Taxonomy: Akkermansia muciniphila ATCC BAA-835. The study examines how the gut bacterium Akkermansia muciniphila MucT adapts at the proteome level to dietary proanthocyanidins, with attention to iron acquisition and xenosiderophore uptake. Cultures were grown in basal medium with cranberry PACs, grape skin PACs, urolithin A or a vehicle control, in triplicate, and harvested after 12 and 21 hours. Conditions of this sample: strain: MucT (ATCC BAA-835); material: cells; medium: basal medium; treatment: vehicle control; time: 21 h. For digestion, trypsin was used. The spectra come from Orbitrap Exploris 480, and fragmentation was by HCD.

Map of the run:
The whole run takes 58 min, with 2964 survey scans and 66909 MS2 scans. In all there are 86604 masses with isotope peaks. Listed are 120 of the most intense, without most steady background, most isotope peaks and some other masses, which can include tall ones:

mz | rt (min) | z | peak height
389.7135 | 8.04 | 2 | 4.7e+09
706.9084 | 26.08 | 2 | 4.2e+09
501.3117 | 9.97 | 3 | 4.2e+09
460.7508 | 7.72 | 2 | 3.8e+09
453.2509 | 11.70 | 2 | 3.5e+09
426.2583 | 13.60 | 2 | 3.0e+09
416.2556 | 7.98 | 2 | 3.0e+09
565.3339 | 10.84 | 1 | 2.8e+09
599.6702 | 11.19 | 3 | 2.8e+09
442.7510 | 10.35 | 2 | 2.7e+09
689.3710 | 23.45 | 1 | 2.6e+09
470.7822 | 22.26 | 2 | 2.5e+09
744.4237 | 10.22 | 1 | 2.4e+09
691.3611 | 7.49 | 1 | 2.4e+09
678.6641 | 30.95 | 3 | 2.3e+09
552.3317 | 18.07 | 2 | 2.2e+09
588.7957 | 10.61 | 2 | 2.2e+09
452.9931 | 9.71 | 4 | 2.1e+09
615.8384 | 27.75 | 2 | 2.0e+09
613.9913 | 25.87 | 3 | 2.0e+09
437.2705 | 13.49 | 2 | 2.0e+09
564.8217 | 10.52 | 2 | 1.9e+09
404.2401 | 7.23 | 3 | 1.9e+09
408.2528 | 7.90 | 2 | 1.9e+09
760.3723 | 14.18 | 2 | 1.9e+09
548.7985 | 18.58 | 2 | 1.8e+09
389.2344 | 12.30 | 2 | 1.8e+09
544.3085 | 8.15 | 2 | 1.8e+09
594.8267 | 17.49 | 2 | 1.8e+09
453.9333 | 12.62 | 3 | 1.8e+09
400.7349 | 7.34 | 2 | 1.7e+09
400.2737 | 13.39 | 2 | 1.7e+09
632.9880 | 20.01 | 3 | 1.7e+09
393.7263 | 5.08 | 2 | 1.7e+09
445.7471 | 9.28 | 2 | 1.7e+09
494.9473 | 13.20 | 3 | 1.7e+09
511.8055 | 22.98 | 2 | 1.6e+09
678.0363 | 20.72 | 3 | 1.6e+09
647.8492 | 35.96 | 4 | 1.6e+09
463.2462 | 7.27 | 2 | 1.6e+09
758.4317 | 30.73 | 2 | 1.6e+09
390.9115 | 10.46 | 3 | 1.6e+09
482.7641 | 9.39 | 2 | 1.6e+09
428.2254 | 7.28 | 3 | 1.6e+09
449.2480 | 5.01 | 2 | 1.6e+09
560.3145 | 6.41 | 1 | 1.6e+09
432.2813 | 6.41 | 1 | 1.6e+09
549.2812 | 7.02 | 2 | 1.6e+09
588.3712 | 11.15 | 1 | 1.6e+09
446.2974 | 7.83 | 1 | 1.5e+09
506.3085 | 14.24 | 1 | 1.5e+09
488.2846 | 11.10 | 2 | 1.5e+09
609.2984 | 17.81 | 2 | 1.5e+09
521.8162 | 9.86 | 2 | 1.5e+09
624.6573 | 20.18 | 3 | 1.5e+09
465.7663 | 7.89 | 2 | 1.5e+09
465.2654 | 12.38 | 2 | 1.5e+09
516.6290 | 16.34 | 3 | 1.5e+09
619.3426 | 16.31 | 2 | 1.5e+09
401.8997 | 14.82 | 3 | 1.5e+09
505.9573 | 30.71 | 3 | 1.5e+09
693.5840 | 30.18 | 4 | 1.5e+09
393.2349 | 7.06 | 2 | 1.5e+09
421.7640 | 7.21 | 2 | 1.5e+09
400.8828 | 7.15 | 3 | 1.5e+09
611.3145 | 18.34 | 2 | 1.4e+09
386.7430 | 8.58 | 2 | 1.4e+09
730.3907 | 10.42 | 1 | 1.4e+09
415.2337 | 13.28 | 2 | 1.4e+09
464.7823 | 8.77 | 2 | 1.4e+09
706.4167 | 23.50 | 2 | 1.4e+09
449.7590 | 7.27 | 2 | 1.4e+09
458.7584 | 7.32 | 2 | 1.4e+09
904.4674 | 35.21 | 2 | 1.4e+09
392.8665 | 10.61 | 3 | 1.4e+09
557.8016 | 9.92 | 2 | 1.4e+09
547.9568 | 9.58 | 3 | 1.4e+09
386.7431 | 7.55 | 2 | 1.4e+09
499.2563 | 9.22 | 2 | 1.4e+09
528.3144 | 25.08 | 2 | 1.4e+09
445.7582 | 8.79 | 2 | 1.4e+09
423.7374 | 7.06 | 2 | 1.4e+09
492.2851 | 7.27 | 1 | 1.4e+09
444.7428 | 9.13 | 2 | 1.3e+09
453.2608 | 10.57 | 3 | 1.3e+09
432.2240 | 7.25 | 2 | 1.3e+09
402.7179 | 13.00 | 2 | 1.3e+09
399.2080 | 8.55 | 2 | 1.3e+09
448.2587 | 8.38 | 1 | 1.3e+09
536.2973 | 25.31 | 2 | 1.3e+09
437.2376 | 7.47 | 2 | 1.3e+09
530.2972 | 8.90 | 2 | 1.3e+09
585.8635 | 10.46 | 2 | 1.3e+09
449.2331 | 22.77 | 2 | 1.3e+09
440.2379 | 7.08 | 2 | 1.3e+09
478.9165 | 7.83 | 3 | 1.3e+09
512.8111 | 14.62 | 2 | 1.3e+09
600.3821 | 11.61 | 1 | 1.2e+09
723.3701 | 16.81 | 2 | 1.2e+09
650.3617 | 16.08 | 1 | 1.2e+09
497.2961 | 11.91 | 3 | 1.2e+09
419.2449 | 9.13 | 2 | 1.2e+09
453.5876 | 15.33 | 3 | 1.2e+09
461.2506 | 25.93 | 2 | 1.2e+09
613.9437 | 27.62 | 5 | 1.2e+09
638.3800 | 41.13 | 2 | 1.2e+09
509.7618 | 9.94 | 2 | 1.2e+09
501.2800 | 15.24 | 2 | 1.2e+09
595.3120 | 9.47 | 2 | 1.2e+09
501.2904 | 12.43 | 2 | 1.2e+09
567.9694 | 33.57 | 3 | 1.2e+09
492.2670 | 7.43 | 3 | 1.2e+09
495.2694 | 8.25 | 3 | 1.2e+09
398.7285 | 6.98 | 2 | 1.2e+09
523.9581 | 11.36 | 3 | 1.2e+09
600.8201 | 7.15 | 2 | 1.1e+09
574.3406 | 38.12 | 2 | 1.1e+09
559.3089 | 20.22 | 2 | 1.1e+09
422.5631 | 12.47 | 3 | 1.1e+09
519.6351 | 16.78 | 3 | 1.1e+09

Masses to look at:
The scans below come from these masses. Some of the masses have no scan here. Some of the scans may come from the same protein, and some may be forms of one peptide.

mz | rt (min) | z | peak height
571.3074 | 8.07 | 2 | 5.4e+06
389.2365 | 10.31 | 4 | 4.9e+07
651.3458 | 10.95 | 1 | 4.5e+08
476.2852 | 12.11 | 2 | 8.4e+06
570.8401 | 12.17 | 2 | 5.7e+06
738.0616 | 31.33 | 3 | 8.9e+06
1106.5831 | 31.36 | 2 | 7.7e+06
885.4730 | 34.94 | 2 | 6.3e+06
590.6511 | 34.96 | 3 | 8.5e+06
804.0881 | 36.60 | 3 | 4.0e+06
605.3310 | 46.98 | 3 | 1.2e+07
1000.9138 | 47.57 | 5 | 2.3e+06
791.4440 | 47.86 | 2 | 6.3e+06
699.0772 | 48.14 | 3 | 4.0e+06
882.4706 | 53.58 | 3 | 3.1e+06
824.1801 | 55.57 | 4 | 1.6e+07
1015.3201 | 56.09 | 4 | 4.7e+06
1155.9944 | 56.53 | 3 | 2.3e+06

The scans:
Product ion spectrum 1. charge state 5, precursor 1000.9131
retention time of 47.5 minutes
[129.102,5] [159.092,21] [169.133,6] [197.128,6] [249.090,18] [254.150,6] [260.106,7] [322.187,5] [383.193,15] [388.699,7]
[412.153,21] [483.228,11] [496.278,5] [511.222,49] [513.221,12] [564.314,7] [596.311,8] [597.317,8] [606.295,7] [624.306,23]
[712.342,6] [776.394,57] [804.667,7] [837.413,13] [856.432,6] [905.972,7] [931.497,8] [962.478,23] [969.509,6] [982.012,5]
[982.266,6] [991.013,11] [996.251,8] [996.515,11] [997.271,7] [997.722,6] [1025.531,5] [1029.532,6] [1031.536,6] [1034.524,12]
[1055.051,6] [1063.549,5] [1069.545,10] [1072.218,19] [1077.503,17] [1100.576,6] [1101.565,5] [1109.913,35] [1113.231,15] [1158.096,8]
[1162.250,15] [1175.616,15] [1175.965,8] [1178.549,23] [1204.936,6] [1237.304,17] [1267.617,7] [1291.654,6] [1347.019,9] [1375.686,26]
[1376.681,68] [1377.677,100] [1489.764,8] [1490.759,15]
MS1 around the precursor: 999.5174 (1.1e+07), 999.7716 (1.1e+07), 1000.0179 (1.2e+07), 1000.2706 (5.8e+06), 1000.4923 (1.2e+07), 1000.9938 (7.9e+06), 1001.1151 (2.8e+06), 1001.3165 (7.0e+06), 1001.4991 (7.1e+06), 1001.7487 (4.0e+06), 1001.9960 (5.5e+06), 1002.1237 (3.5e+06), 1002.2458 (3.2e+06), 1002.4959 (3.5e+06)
Peptide candidates: not identified

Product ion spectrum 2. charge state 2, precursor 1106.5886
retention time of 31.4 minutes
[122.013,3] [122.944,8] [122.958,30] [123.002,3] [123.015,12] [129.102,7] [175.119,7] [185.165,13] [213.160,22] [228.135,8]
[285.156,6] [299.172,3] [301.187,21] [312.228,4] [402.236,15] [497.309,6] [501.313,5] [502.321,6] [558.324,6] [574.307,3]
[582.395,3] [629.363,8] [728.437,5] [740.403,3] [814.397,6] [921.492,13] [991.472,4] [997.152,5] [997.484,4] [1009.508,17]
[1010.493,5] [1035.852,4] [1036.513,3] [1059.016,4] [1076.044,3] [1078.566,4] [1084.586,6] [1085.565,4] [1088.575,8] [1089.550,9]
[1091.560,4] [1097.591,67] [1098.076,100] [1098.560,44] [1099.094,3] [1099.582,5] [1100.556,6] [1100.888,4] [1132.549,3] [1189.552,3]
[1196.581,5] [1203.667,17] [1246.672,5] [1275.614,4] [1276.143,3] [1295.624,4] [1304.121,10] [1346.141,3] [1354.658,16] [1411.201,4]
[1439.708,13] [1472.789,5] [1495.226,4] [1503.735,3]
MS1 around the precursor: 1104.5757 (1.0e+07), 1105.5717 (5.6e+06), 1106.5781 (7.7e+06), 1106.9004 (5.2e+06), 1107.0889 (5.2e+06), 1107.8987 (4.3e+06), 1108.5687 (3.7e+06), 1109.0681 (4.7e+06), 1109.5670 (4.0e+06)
Peptide candidates: {"QLEGVGRPGDLLVGLSTSGNSR": "60%"}
Protein: Phosphoheptose isomerase (gmhA, B2UNE0), if the peptide is right
Peak annotations:
precursor-17(2+): 1098.076
y12: 1203.667
b10: 1009.508
y19(2+): 921.492
y1: 175.119
b7: 740.403

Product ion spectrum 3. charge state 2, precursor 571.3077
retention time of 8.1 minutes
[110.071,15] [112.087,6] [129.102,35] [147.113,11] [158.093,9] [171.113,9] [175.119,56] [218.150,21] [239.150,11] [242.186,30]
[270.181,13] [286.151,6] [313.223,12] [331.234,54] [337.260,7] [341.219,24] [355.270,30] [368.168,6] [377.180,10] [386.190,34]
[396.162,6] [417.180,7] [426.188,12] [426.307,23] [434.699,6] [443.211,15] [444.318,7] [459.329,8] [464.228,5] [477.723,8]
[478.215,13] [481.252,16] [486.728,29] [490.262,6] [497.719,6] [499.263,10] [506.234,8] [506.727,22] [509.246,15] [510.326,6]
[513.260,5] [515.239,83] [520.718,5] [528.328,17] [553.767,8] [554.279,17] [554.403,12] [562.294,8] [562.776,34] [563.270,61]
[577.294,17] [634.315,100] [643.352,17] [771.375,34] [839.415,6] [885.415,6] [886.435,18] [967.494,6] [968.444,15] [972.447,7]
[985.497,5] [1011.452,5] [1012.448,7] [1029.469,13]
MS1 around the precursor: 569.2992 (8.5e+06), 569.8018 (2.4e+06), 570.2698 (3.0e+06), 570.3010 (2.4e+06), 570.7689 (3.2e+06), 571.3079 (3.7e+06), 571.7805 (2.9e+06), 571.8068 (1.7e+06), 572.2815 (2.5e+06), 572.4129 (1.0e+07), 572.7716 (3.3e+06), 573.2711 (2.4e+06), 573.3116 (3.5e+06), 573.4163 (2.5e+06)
Peptide candidates: {"VRNEGPSVAGR": "90%"}
Protein: Ribonuclease P protein component (Amuc_1256, B2URJ6)
Peak annotations:
y1: 175.119
y9: 886.435
y7: 643.352
b4-18: 481.252
b2-17: 239.150
b4: 499.263
y1-17: 158.093
imm(R-17): 112.087
b10: 967.494
y3-17: 286.151
y10-17(2+): 513.260
Further peaks fit a co-eluting peptide: IGSNHGSLSDR, 2+, precursor 571.78. Ions: b2 171.113, y3 377.180, y4 490.262, b5 509.246, y5 577.294, y6 634.315, y7 771.375, y8 885.415, b10 968.444, y9 972.447, y10 1029.469

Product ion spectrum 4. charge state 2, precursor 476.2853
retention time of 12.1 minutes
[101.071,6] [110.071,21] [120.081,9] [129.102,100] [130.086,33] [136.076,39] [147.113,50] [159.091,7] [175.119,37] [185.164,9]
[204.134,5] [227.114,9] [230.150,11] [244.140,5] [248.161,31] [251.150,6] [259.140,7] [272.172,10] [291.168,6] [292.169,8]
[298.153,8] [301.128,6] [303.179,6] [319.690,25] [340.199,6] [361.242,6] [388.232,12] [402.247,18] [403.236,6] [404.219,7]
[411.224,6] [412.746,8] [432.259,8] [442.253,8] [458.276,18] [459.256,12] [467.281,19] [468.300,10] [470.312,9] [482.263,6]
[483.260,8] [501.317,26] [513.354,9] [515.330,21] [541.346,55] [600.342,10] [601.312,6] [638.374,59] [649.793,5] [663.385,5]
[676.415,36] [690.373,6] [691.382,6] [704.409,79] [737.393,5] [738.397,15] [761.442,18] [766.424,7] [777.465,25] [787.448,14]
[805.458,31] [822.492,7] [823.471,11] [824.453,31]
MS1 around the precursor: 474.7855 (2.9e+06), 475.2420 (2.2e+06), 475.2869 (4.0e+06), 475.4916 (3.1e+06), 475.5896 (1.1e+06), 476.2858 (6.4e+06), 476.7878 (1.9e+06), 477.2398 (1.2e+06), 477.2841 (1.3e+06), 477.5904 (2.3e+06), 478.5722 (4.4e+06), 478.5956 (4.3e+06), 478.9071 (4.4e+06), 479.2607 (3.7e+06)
Peptide candidates: {"SRILAYTK": "99%"}
Protein: tRNA-dihydrouridine synthase (Amuc_1587, B2ULM0)
Peak annotations:
y1-18: 129.102
b6: 704.409
b5: 541.346
y1: 147.113
imm(Y): 136.076
a6: 676.415
y1-17: 130.086
y2: 248.161
b7: 805.458
a7: 777.465
precursor-18(2+): 467.281
b7-18: 787.448
y2-18: 230.150
b2-17: 227.114
b4: 470.312
a5: 513.354
y4: 482.263
b7(2+): 403.236
y3: 411.224
b3-17: 340.199
b2: 244.140

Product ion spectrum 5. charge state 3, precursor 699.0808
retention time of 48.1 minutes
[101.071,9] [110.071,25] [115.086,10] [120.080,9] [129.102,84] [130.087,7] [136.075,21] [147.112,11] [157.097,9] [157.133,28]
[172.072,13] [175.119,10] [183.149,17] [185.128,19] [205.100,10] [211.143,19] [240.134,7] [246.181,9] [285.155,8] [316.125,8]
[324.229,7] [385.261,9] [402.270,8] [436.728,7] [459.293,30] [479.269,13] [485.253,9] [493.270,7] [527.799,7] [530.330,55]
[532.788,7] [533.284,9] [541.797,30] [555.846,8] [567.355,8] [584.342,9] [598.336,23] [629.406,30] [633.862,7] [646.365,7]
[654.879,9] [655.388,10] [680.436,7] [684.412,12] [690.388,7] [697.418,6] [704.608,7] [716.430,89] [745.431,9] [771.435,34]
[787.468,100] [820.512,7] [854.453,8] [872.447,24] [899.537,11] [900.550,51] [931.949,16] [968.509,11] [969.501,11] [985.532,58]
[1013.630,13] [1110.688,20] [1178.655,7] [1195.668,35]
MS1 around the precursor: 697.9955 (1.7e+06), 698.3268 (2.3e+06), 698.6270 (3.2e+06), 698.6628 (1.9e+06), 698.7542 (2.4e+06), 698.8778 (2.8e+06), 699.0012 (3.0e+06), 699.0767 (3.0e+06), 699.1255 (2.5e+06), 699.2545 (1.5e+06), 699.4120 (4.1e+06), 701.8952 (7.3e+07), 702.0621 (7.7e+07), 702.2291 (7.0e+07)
Peptide candidates: {"NGGSSLLKDLPLLASVAGGVVK": "90%"}
Protein: tRNA-dihydrouridine synthase (Amuc_1587, B2ULM0)
Peak annotations:
y9: 787.468
y8: 716.430
y1-18: 129.102
b10: 985.532
y6: 530.330
y10: 900.550
b12: 1195.668
y5: 459.293
b11(2+): 541.797
internal LA-28: 157.133
b9: 872.447
b12(2+): 598.336
y12: 1110.688
internal LA: 185.128
internal LP: 211.143
internal LP-28: 183.149
b2: 172.072
y11: 1013.630
y1: 147.112
b10-17: 968.509
y2: 246.181
internal GV: 157.097
b11-17(2+): 533.284
b13(2+): 654.879
y12(2+): 555.846
b4: 316.125
y4: 402.270
internal VAGG: 285.155
b13-17(2+): 646.365
b11-18(2+): 532.788
b10(2+): 493.270
b9(2+): 436.728
internal LPL: 324.229
y1-17: 130.087

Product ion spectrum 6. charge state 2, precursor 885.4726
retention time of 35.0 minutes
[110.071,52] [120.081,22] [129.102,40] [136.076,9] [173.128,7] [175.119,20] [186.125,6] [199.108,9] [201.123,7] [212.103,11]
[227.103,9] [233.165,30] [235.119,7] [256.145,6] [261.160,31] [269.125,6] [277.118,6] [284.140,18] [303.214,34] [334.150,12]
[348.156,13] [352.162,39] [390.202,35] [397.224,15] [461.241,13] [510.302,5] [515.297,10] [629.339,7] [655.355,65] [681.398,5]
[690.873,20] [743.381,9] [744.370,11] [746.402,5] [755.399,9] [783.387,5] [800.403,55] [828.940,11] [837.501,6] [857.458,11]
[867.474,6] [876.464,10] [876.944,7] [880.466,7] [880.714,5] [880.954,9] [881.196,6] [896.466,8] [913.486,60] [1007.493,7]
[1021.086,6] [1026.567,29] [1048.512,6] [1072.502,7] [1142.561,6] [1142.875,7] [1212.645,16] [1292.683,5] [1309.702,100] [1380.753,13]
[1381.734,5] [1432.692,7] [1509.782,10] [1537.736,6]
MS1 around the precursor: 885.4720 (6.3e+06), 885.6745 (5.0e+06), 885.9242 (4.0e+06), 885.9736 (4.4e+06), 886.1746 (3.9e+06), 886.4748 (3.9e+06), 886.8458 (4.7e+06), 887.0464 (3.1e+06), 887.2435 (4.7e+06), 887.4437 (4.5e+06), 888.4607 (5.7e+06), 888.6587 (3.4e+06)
Peptide candidates: {"IFEAPWILGNNPDKR": "99%"}
Protein: Regulatory protein GntR HTH (Amuc_1673, B2UM47)
Peak annotations:
y11: 1309.702
y11(2+): 655.355
y8: 913.486
y7: 800.403
b3: 390.202
y2: 303.214
b2: 261.160
a2: 233.165
y9: 1026.567
imm(F): 120.081
y1: 175.119
y12(2+): 690.873
internal PW: 284.140
y10: 1212.645
internal PWI: 397.224
internal FEA: 348.156
y12: 1380.753
b4: 461.241
internal NP: 212.103
b6: 744.370
b7: 857.458
y13: 1509.782
y4: 515.297
precursor-18(2+): 876.464
y13(2+): 755.399
y6: 743.381
y8-17: 896.466
y5: 629.339
internal FE: 277.118
internal PW-28: 256.145
y11-17: 1292.683

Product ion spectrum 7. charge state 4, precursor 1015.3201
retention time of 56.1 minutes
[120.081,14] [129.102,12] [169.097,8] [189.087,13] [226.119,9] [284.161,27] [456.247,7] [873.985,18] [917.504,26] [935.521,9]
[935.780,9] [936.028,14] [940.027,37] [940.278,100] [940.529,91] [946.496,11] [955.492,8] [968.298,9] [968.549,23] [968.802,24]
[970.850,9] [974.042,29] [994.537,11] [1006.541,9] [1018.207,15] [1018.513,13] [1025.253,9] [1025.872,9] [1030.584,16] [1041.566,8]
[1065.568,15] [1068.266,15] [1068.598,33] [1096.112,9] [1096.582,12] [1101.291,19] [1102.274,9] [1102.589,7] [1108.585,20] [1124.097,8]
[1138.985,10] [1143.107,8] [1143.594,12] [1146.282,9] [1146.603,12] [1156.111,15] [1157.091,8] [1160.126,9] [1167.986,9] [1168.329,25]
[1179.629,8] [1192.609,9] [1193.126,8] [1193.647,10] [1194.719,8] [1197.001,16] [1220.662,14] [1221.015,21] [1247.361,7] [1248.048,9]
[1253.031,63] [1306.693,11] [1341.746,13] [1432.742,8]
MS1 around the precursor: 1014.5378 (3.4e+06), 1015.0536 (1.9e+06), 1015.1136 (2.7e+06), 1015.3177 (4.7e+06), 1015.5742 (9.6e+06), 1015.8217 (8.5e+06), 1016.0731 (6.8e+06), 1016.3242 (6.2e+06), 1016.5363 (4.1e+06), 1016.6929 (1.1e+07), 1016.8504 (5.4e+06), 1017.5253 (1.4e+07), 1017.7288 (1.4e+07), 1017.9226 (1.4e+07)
Peptide candidates: {"TSLPASSLVETVANKIKQMILSGSLVNILPGERELGHR": "90%"}
Protein: Regulatory protein GntR HTH (Amuc_1673, B2UM47)
Peak annotations:
y35(4+) M+1: 940.278
y35(4+) M+2: 940.529
y35(3+): 1253.031
y35(4+): 940.027
y29(3+) M+1: 1068.598
y18(2+): 974.042
b3-18: 284.161
y17(2+): 917.504
y32(3+) M+1: 1168.329
y36(4+) M+2: 968.802
y36(4+) M+1: 968.549
y30(3+): 1101.291
y16(2+): 873.985
y33(3+): 1197.001
y19(2+): 1030.584
y29(3+): 1068.266
y34(3+): 1220.662
b2: 189.087
y10-17: 1146.603
y31(3+): 1138.985
y32(3+): 1167.986
y28(3+): 1025.253
y21(2+): 1160.126
y20(2+): 1096.112
y36(4+): 968.298
internal PASSL: 456.247

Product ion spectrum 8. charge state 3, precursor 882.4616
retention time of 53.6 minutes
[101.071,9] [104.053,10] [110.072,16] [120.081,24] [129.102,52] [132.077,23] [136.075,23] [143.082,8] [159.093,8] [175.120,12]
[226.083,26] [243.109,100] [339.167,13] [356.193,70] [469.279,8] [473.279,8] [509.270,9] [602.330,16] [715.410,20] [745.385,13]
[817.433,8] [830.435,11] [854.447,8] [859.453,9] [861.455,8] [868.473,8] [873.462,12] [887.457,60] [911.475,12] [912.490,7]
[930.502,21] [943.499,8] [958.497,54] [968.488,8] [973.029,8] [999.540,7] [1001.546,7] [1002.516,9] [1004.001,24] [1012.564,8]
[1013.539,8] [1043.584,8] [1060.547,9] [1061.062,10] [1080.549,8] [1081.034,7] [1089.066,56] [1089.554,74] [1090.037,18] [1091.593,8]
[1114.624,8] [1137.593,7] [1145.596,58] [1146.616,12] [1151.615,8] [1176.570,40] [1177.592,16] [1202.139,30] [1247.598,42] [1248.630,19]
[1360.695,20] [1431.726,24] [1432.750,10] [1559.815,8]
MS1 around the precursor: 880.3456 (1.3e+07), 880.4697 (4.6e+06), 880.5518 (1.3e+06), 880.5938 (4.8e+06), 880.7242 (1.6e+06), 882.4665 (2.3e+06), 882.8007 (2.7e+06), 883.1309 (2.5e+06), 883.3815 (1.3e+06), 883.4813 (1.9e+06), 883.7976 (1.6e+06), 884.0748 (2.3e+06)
Peptide candidates: {"NQILGIADNFKALASMAGDIEQVAR": "99%"}
Protein: Phosphoheptose isomerase (gmhA, B2UNE0)
Peak annotations:
b2: 243.109
y10: 1089.554
b3: 356.193
y8: 887.457
y22(2+): 1145.596
y21(2+): 1089.066
y9: 958.497
y12: 1247.598
y11: 1176.570
y23(2+): 1202.139
b2-17: 226.083
y14: 1431.726
imm(F): 120.081
y19(2+): 1004.001
y13: 1360.695
y6: 715.410
y5: 602.330
b3-17: 339.167
y1: 175.120
y7: 830.435
imm(M): 104.053
y20(2+): 1060.547
b5-17: 509.270
imm(Q): 101.071
y21-17(2+): 1080.549
b4: 469.279
y18(2+): 968.488
b20-18(2+): 1013.539
y15: 1559.815
y4: 473.279

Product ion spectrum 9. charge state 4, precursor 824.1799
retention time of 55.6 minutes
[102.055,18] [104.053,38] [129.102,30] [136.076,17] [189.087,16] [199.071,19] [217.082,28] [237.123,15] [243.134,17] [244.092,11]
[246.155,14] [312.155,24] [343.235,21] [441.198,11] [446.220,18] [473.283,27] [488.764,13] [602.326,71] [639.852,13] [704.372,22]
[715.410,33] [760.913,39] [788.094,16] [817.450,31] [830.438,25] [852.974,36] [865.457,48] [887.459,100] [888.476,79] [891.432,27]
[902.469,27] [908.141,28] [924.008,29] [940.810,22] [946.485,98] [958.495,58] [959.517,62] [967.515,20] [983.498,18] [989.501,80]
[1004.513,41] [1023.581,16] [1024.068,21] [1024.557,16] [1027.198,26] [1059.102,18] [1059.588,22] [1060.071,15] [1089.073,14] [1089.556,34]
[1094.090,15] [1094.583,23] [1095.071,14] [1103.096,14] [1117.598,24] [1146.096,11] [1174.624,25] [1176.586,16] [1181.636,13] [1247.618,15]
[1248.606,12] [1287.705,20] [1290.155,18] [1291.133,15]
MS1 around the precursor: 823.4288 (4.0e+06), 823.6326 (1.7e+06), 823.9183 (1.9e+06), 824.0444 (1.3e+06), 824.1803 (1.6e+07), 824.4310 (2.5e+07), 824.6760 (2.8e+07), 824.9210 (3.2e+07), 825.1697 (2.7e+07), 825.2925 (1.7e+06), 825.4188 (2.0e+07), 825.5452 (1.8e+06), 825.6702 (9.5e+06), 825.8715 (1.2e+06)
Against scan 8, the neutral mass is about 648.33 Da heavier. Recurring here: that scan's y6, y7, y8, y9, y10, y11, y12 and y21(2+). Moved by the same mass: scan 8's b2 to 891.432 (b7 here), b3 to 1004.513 (b8 here), b4 to 1117.598 (b9 here).
Peptide candidates: {"SEYIRNQILGIADNFKALASMAGDIEQVAR": "99%"}
Protein: Phosphoheptose isomerase (gmhA, B2UNE0)
Peak annotations:
y8: 887.459
y5: 602.326
y9: 958.495
b8: 1004.513
imm(M): 104.053
y10: 1089.556
y6: 715.410
b2: 217.082
y4: 473.283
b7: 891.432
y17-17(2+): 902.469
y7: 830.438
b10: 1174.624
b9: 1117.598
b20-17(2+): 1094.583
b19(2+): 1059.588
b18(2+): 1024.068
b17(2+): 967.515
b11: 1287.705
b2-18: 199.071
imm(E): 102.055
b24(2+): 1290.155
b7(2+): 446.220
internal IE: 243.134
imm(Y): 136.076
a2: 189.087
y11: 1176.586
b20-18(2+): 1094.090
y12: 1247.618
y2: 246.155
y21(2+): 1089.073
b20(2+): 1103.096
internal AGD: 244.092

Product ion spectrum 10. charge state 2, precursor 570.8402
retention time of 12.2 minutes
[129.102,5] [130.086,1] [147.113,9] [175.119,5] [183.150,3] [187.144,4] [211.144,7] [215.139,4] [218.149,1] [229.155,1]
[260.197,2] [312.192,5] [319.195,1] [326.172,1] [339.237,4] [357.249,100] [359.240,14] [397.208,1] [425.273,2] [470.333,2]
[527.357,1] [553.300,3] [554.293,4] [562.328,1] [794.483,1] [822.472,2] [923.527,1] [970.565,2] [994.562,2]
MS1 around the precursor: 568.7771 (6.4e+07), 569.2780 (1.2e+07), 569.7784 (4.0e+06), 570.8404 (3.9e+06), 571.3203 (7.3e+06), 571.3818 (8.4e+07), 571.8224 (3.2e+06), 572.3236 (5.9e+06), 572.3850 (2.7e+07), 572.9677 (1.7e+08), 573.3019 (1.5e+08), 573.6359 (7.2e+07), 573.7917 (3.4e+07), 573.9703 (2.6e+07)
Peptide candidates: {"AVGERIPVTAK": "90%"}
Protein: tRNA-dihydrouridine synthase (Amuc_1587, B2ULM0)
Peak annotations:
y1: 147.113
y1-18: 129.102
b10: 994.562
b8: 822.472
y9: 970.565
b9: 923.527
y1-17: 130.086
y2: 218.149
a8: 794.483
precursor-17(2+): 562.328
y3: 319.195

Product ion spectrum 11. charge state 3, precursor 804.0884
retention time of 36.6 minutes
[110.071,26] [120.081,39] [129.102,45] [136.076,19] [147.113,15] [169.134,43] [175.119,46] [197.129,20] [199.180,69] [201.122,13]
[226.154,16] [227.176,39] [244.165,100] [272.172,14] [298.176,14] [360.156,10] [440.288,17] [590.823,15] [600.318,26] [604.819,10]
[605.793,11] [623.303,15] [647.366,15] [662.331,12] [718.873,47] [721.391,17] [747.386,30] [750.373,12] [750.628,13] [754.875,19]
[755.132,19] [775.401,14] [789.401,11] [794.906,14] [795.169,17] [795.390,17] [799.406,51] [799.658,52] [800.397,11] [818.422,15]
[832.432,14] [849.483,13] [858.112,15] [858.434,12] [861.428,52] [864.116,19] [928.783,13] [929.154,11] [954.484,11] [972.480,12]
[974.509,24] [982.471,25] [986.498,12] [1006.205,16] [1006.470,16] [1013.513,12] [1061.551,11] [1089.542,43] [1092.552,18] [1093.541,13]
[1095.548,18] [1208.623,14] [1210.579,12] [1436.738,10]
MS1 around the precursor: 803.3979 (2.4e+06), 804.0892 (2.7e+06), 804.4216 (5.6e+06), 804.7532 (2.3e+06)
Peptide candidates: {"IILDHEKPDFIDINFGCPVPK": "99%"}
Protein: tRNA-dihydrouridine synthase (Amuc_1587, B2ULM0)
Peak annotations:
y2: 244.165
a2: 199.180
y8: 861.428
b12(2+): 718.873
y1-18: 129.102
y10: 1089.542
internal PV-28: 169.134
imm(F): 120.081
b2: 227.176
y7: 747.386
imm(H): 110.071
y6: 600.318
y9: 974.509
internal PV: 197.129
y19(2+): 1092.552
b6: 721.391
y4: 440.288
y2-18: 226.154
y1: 147.113
b10: 1208.623
b14(2+): 832.432
b7: 849.483
b9: 1061.551
b10(2+): 604.819
internal PDF: 360.156
b12: 1436.738

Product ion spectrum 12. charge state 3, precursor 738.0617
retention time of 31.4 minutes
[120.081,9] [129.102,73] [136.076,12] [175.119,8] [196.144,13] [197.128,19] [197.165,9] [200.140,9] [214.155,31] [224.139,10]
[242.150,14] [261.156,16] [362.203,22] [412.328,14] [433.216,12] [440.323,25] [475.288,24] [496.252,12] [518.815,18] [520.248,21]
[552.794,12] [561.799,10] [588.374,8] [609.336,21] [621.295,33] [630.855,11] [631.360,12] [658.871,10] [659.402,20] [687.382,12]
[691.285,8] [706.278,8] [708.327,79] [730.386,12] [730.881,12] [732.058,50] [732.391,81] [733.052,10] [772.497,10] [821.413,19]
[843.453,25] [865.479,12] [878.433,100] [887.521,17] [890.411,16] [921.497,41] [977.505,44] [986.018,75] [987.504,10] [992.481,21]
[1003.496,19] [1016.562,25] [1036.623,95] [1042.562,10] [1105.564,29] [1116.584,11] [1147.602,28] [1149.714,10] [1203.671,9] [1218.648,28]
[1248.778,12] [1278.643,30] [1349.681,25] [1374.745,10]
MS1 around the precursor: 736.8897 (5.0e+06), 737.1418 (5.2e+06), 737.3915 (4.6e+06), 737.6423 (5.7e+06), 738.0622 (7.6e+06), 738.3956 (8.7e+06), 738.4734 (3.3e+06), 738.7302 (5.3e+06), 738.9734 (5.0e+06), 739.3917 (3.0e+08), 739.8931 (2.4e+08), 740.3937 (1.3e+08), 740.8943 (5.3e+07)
Peptide candidates: {"QLEGVGRPGDLLVGLSTSGNSR": "99%"}
Protein: Phosphoheptose isomerase (gmhA, B2UNE0)
Peak annotations:
y9: 878.433
precursor-17(3+): 732.391
y7: 708.327
y20(2+): 986.018
precursor-18(3+): 732.058
y10: 977.505
y19(2+): 921.497
y6: 621.295
a2: 214.155
b11-17: 1105.564
b12-17: 1218.648
y17(2+): 843.453
y5: 520.248
b12-18(2+): 609.336
b10-17: 992.481
y8: 821.413
b2: 242.150
b11-18(2+): 552.794
y4: 433.216
b14-18(2+): 687.382
b10-18(2+): 496.252
b13-18(2+): 658.871
b2-18: 224.139
b11(2+): 561.799
y21(2+): 1042.562
b14-17: 1374.745
y12: 1203.671
y1: 175.119

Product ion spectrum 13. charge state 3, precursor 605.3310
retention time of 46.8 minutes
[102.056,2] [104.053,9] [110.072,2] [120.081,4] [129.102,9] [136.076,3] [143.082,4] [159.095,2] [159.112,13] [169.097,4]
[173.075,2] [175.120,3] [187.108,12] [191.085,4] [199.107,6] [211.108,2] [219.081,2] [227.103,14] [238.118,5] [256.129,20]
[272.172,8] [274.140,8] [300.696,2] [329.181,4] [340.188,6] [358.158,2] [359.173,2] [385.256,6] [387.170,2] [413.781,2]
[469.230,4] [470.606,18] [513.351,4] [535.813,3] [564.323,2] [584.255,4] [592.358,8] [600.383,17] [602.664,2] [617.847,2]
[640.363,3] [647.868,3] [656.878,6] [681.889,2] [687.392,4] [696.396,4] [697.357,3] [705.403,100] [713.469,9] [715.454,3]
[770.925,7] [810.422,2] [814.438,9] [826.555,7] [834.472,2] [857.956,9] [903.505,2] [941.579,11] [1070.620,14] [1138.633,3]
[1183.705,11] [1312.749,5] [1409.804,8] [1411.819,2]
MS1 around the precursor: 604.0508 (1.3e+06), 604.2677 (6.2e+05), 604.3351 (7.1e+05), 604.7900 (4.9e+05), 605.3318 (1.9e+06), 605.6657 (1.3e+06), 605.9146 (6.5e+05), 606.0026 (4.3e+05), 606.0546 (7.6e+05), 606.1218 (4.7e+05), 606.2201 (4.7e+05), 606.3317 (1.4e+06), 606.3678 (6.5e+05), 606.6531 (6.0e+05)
Peptide candidates: {"VSSMPELEDLLSKLPR": "99%"}
Protein: tRNA-dihydrouridine synthase (Amuc_1587, B2ULM0)
Peak annotations:
y12(2+): 705.403
b3-18: 256.129
y5: 600.383
internal PE: 227.103
y9: 1070.620
a2: 159.112
b2: 187.108
y8: 941.579
y10: 1183.705
y15(2+): 857.956
imm(M): 104.053
y6: 713.469
y14(2+): 814.438
y2: 272.172
y10(2+): 592.358
b3: 274.140
y12: 1409.804
y13(2+): 770.925
y7: 826.555
internal PEL: 340.188
y11(2+): 656.878
y3: 385.256
internal PE-28: 199.107
y11: 1312.749
y12-18(2+): 696.396
internal PELED: 584.255
b2-18: 169.097
internal PELE: 469.230
internal SM-28: 191.085
y4: 513.351
y11-18(2+): 647.868
y1: 175.120
y9(2+): 535.813
b4-18: 387.170
y7(2+): 413.781
internal LED: 358.158
internal SM: 219.081
y5(2+): 300.696
imm(E): 102.056

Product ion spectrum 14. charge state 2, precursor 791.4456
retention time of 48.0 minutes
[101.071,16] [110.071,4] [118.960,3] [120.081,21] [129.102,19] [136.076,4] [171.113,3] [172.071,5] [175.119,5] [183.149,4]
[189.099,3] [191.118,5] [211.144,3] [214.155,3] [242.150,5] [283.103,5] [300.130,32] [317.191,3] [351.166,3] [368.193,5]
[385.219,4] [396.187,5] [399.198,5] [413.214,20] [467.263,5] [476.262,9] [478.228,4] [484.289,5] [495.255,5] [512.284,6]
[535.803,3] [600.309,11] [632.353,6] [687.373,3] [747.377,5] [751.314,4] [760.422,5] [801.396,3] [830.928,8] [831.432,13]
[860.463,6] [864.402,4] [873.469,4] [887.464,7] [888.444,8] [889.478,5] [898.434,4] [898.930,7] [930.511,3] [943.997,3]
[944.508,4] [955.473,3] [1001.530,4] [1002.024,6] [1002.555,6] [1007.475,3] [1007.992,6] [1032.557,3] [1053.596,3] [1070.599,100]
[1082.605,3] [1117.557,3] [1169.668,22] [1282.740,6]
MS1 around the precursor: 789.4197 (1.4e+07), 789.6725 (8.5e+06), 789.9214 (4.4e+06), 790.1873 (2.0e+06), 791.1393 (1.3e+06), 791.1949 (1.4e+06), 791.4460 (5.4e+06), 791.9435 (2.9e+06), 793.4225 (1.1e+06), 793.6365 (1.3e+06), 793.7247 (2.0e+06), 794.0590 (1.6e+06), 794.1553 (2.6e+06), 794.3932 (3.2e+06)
Peptide candidates: {"GNQIVPILSWVEAR": "70%", "GNQIVPLLSWVEAR": "30%"}
Protein: Regulatory protein GntR HTH (Amuc_1673, B2UM47)
Peak annotations (first sequence):
y9: 1070.599
b3: 300.130
y10: 1169.668
b4: 413.214
imm(Q): 101.071
y11: 1282.740
y7: 860.463
b5: 512.284
b4-17: 396.187
y1: 175.119
b5-17: 495.255
b2: 172.071
y6: 747.377
internal QI: 242.150
a5: 484.289
b3-17: 283.103
internal PI-28: 183.149
a4: 385.219
internal PI: 211.144
internal QI-28: 214.155
y9(2+): 535.803

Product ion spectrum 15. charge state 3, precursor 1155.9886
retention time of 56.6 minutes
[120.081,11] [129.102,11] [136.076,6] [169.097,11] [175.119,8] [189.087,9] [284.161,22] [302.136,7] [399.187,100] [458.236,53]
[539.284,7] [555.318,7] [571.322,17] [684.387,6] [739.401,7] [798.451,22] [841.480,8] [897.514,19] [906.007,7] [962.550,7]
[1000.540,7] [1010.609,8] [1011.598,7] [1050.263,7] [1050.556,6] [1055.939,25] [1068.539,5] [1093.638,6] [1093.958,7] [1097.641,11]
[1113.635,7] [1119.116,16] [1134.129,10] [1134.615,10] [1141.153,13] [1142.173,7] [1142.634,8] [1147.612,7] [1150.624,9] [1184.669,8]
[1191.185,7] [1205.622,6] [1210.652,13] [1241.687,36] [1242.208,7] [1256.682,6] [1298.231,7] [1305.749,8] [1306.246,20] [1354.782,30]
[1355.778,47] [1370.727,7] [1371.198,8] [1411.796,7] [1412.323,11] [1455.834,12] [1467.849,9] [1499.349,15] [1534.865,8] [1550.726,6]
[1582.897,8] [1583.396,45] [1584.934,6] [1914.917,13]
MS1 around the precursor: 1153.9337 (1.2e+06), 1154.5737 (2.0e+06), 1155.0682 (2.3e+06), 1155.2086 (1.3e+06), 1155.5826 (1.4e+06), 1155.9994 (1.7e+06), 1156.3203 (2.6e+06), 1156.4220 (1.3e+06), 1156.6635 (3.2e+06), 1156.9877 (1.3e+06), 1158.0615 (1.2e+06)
Peptide candidates: {"TSLPASSLVETVANKIKQMILSGSLVNILPGER": "98%"}
Protein: Regulatory protein GntR HTH (Amuc_1673, B2UM47)
Peak annotations:
y4: 458.236
y13 M+1: 1355.778
y12: 1241.687
y13: 1354.782
b3-18: 284.161
y7: 798.451
y24(2+) M+1: 1306.246
y8: 897.514
y5: 571.322
y21(2+): 1141.153
y10: 1097.641
b2: 189.087
y14: 1467.849
y9: 1010.609
y30(2+): 1582.897
y1: 175.119
y24(2+): 1305.749
internal PASSLV: 555.318
b8-18: 739.401
b14: 1370.727
b6-18: 539.284
y26(2+): 1411.796
b13: 1256.682
b11-18: 1068.539

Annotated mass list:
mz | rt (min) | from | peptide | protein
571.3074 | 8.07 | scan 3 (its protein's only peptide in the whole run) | VRNEGPSVAGR | Ribonuclease P protein component (B2URJ6) (rests on one peptide)
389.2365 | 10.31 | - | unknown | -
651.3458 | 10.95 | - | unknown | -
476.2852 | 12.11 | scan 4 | SRILAYTK | tRNA-dihydrouridine synthase (B2ULM0)
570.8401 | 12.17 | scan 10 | AVGERIPVTAK | tRNA-dihydrouridine synthase (B2ULM0)
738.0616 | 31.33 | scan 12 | QLEGVGRPGDLLVGLSTSGNSR | gmhA
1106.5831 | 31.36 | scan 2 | QLEGVGRPGDLLVGLSTSGNSR (uncertain) | gmhA, if the peptide is right
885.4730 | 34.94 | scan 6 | IFEAPWILGNNPDKR | Regulatory protein GntR HTH (B2UM47)
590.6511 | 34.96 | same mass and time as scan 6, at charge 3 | IFEAPWILGNNPDKR | Regulatory protein GntR HTH (B2UM47)
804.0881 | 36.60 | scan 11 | IILDHEKPDFIDINFGCPVPK | tRNA-dihydrouridine synthase (B2ULM0)
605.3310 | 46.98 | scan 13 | VSSMPELEDLLSKLPR | tRNA-dihydrouridine synthase (B2ULM0)
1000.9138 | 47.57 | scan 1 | unknown | -
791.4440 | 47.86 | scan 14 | GNQIVPILSWVEAR (I or L uncertain) | Regulatory protein GntR HTH (B2UM47)
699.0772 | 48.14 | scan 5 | NGGSSLLKDLPLLASVAGGVVK | tRNA-dihydrouridine synthase (B2ULM0)
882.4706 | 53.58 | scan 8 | NQILGIADNFKALASMAGDIEQVAR | gmhA
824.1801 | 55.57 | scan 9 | SEYIRNQILGIADNFKALASMAGDIEQVAR | gmhA
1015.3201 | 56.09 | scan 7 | TSLPASSLVETVANKIKQMILSGSLVNILPGERELGHR | Regulatory protein GntR HTH (B2UM47)
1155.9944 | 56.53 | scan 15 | TSLPASSLVETVANKIKQMILSGSLVNILPGER | Regulatory protein GntR HTH (B2UM47)

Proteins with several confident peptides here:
- Scans 4, 5, 10, 11 and 13: 5 peptides of tRNA-dihydrouridine synthase (Amuc_1587, B2ULM0). These scans cover residues 92-112, 117-149, 294-301 and 316-331 of its 334 residues.
- Scans 6, 7, 14 and 15: 4 peptides of Regulatory protein GntR HTH (Amuc_1673, B2UM47). These scans cover residues 2-39, 130-144 and 278-291 of its 366 residues.
- Scans 8, 9 and 12: 3 peptides of Phosphoheptose isomerase (gmhA, B2UNE0). These scans cover residues 2-31 and 101-122 of its 189 residues. Scan 2 may belong here too.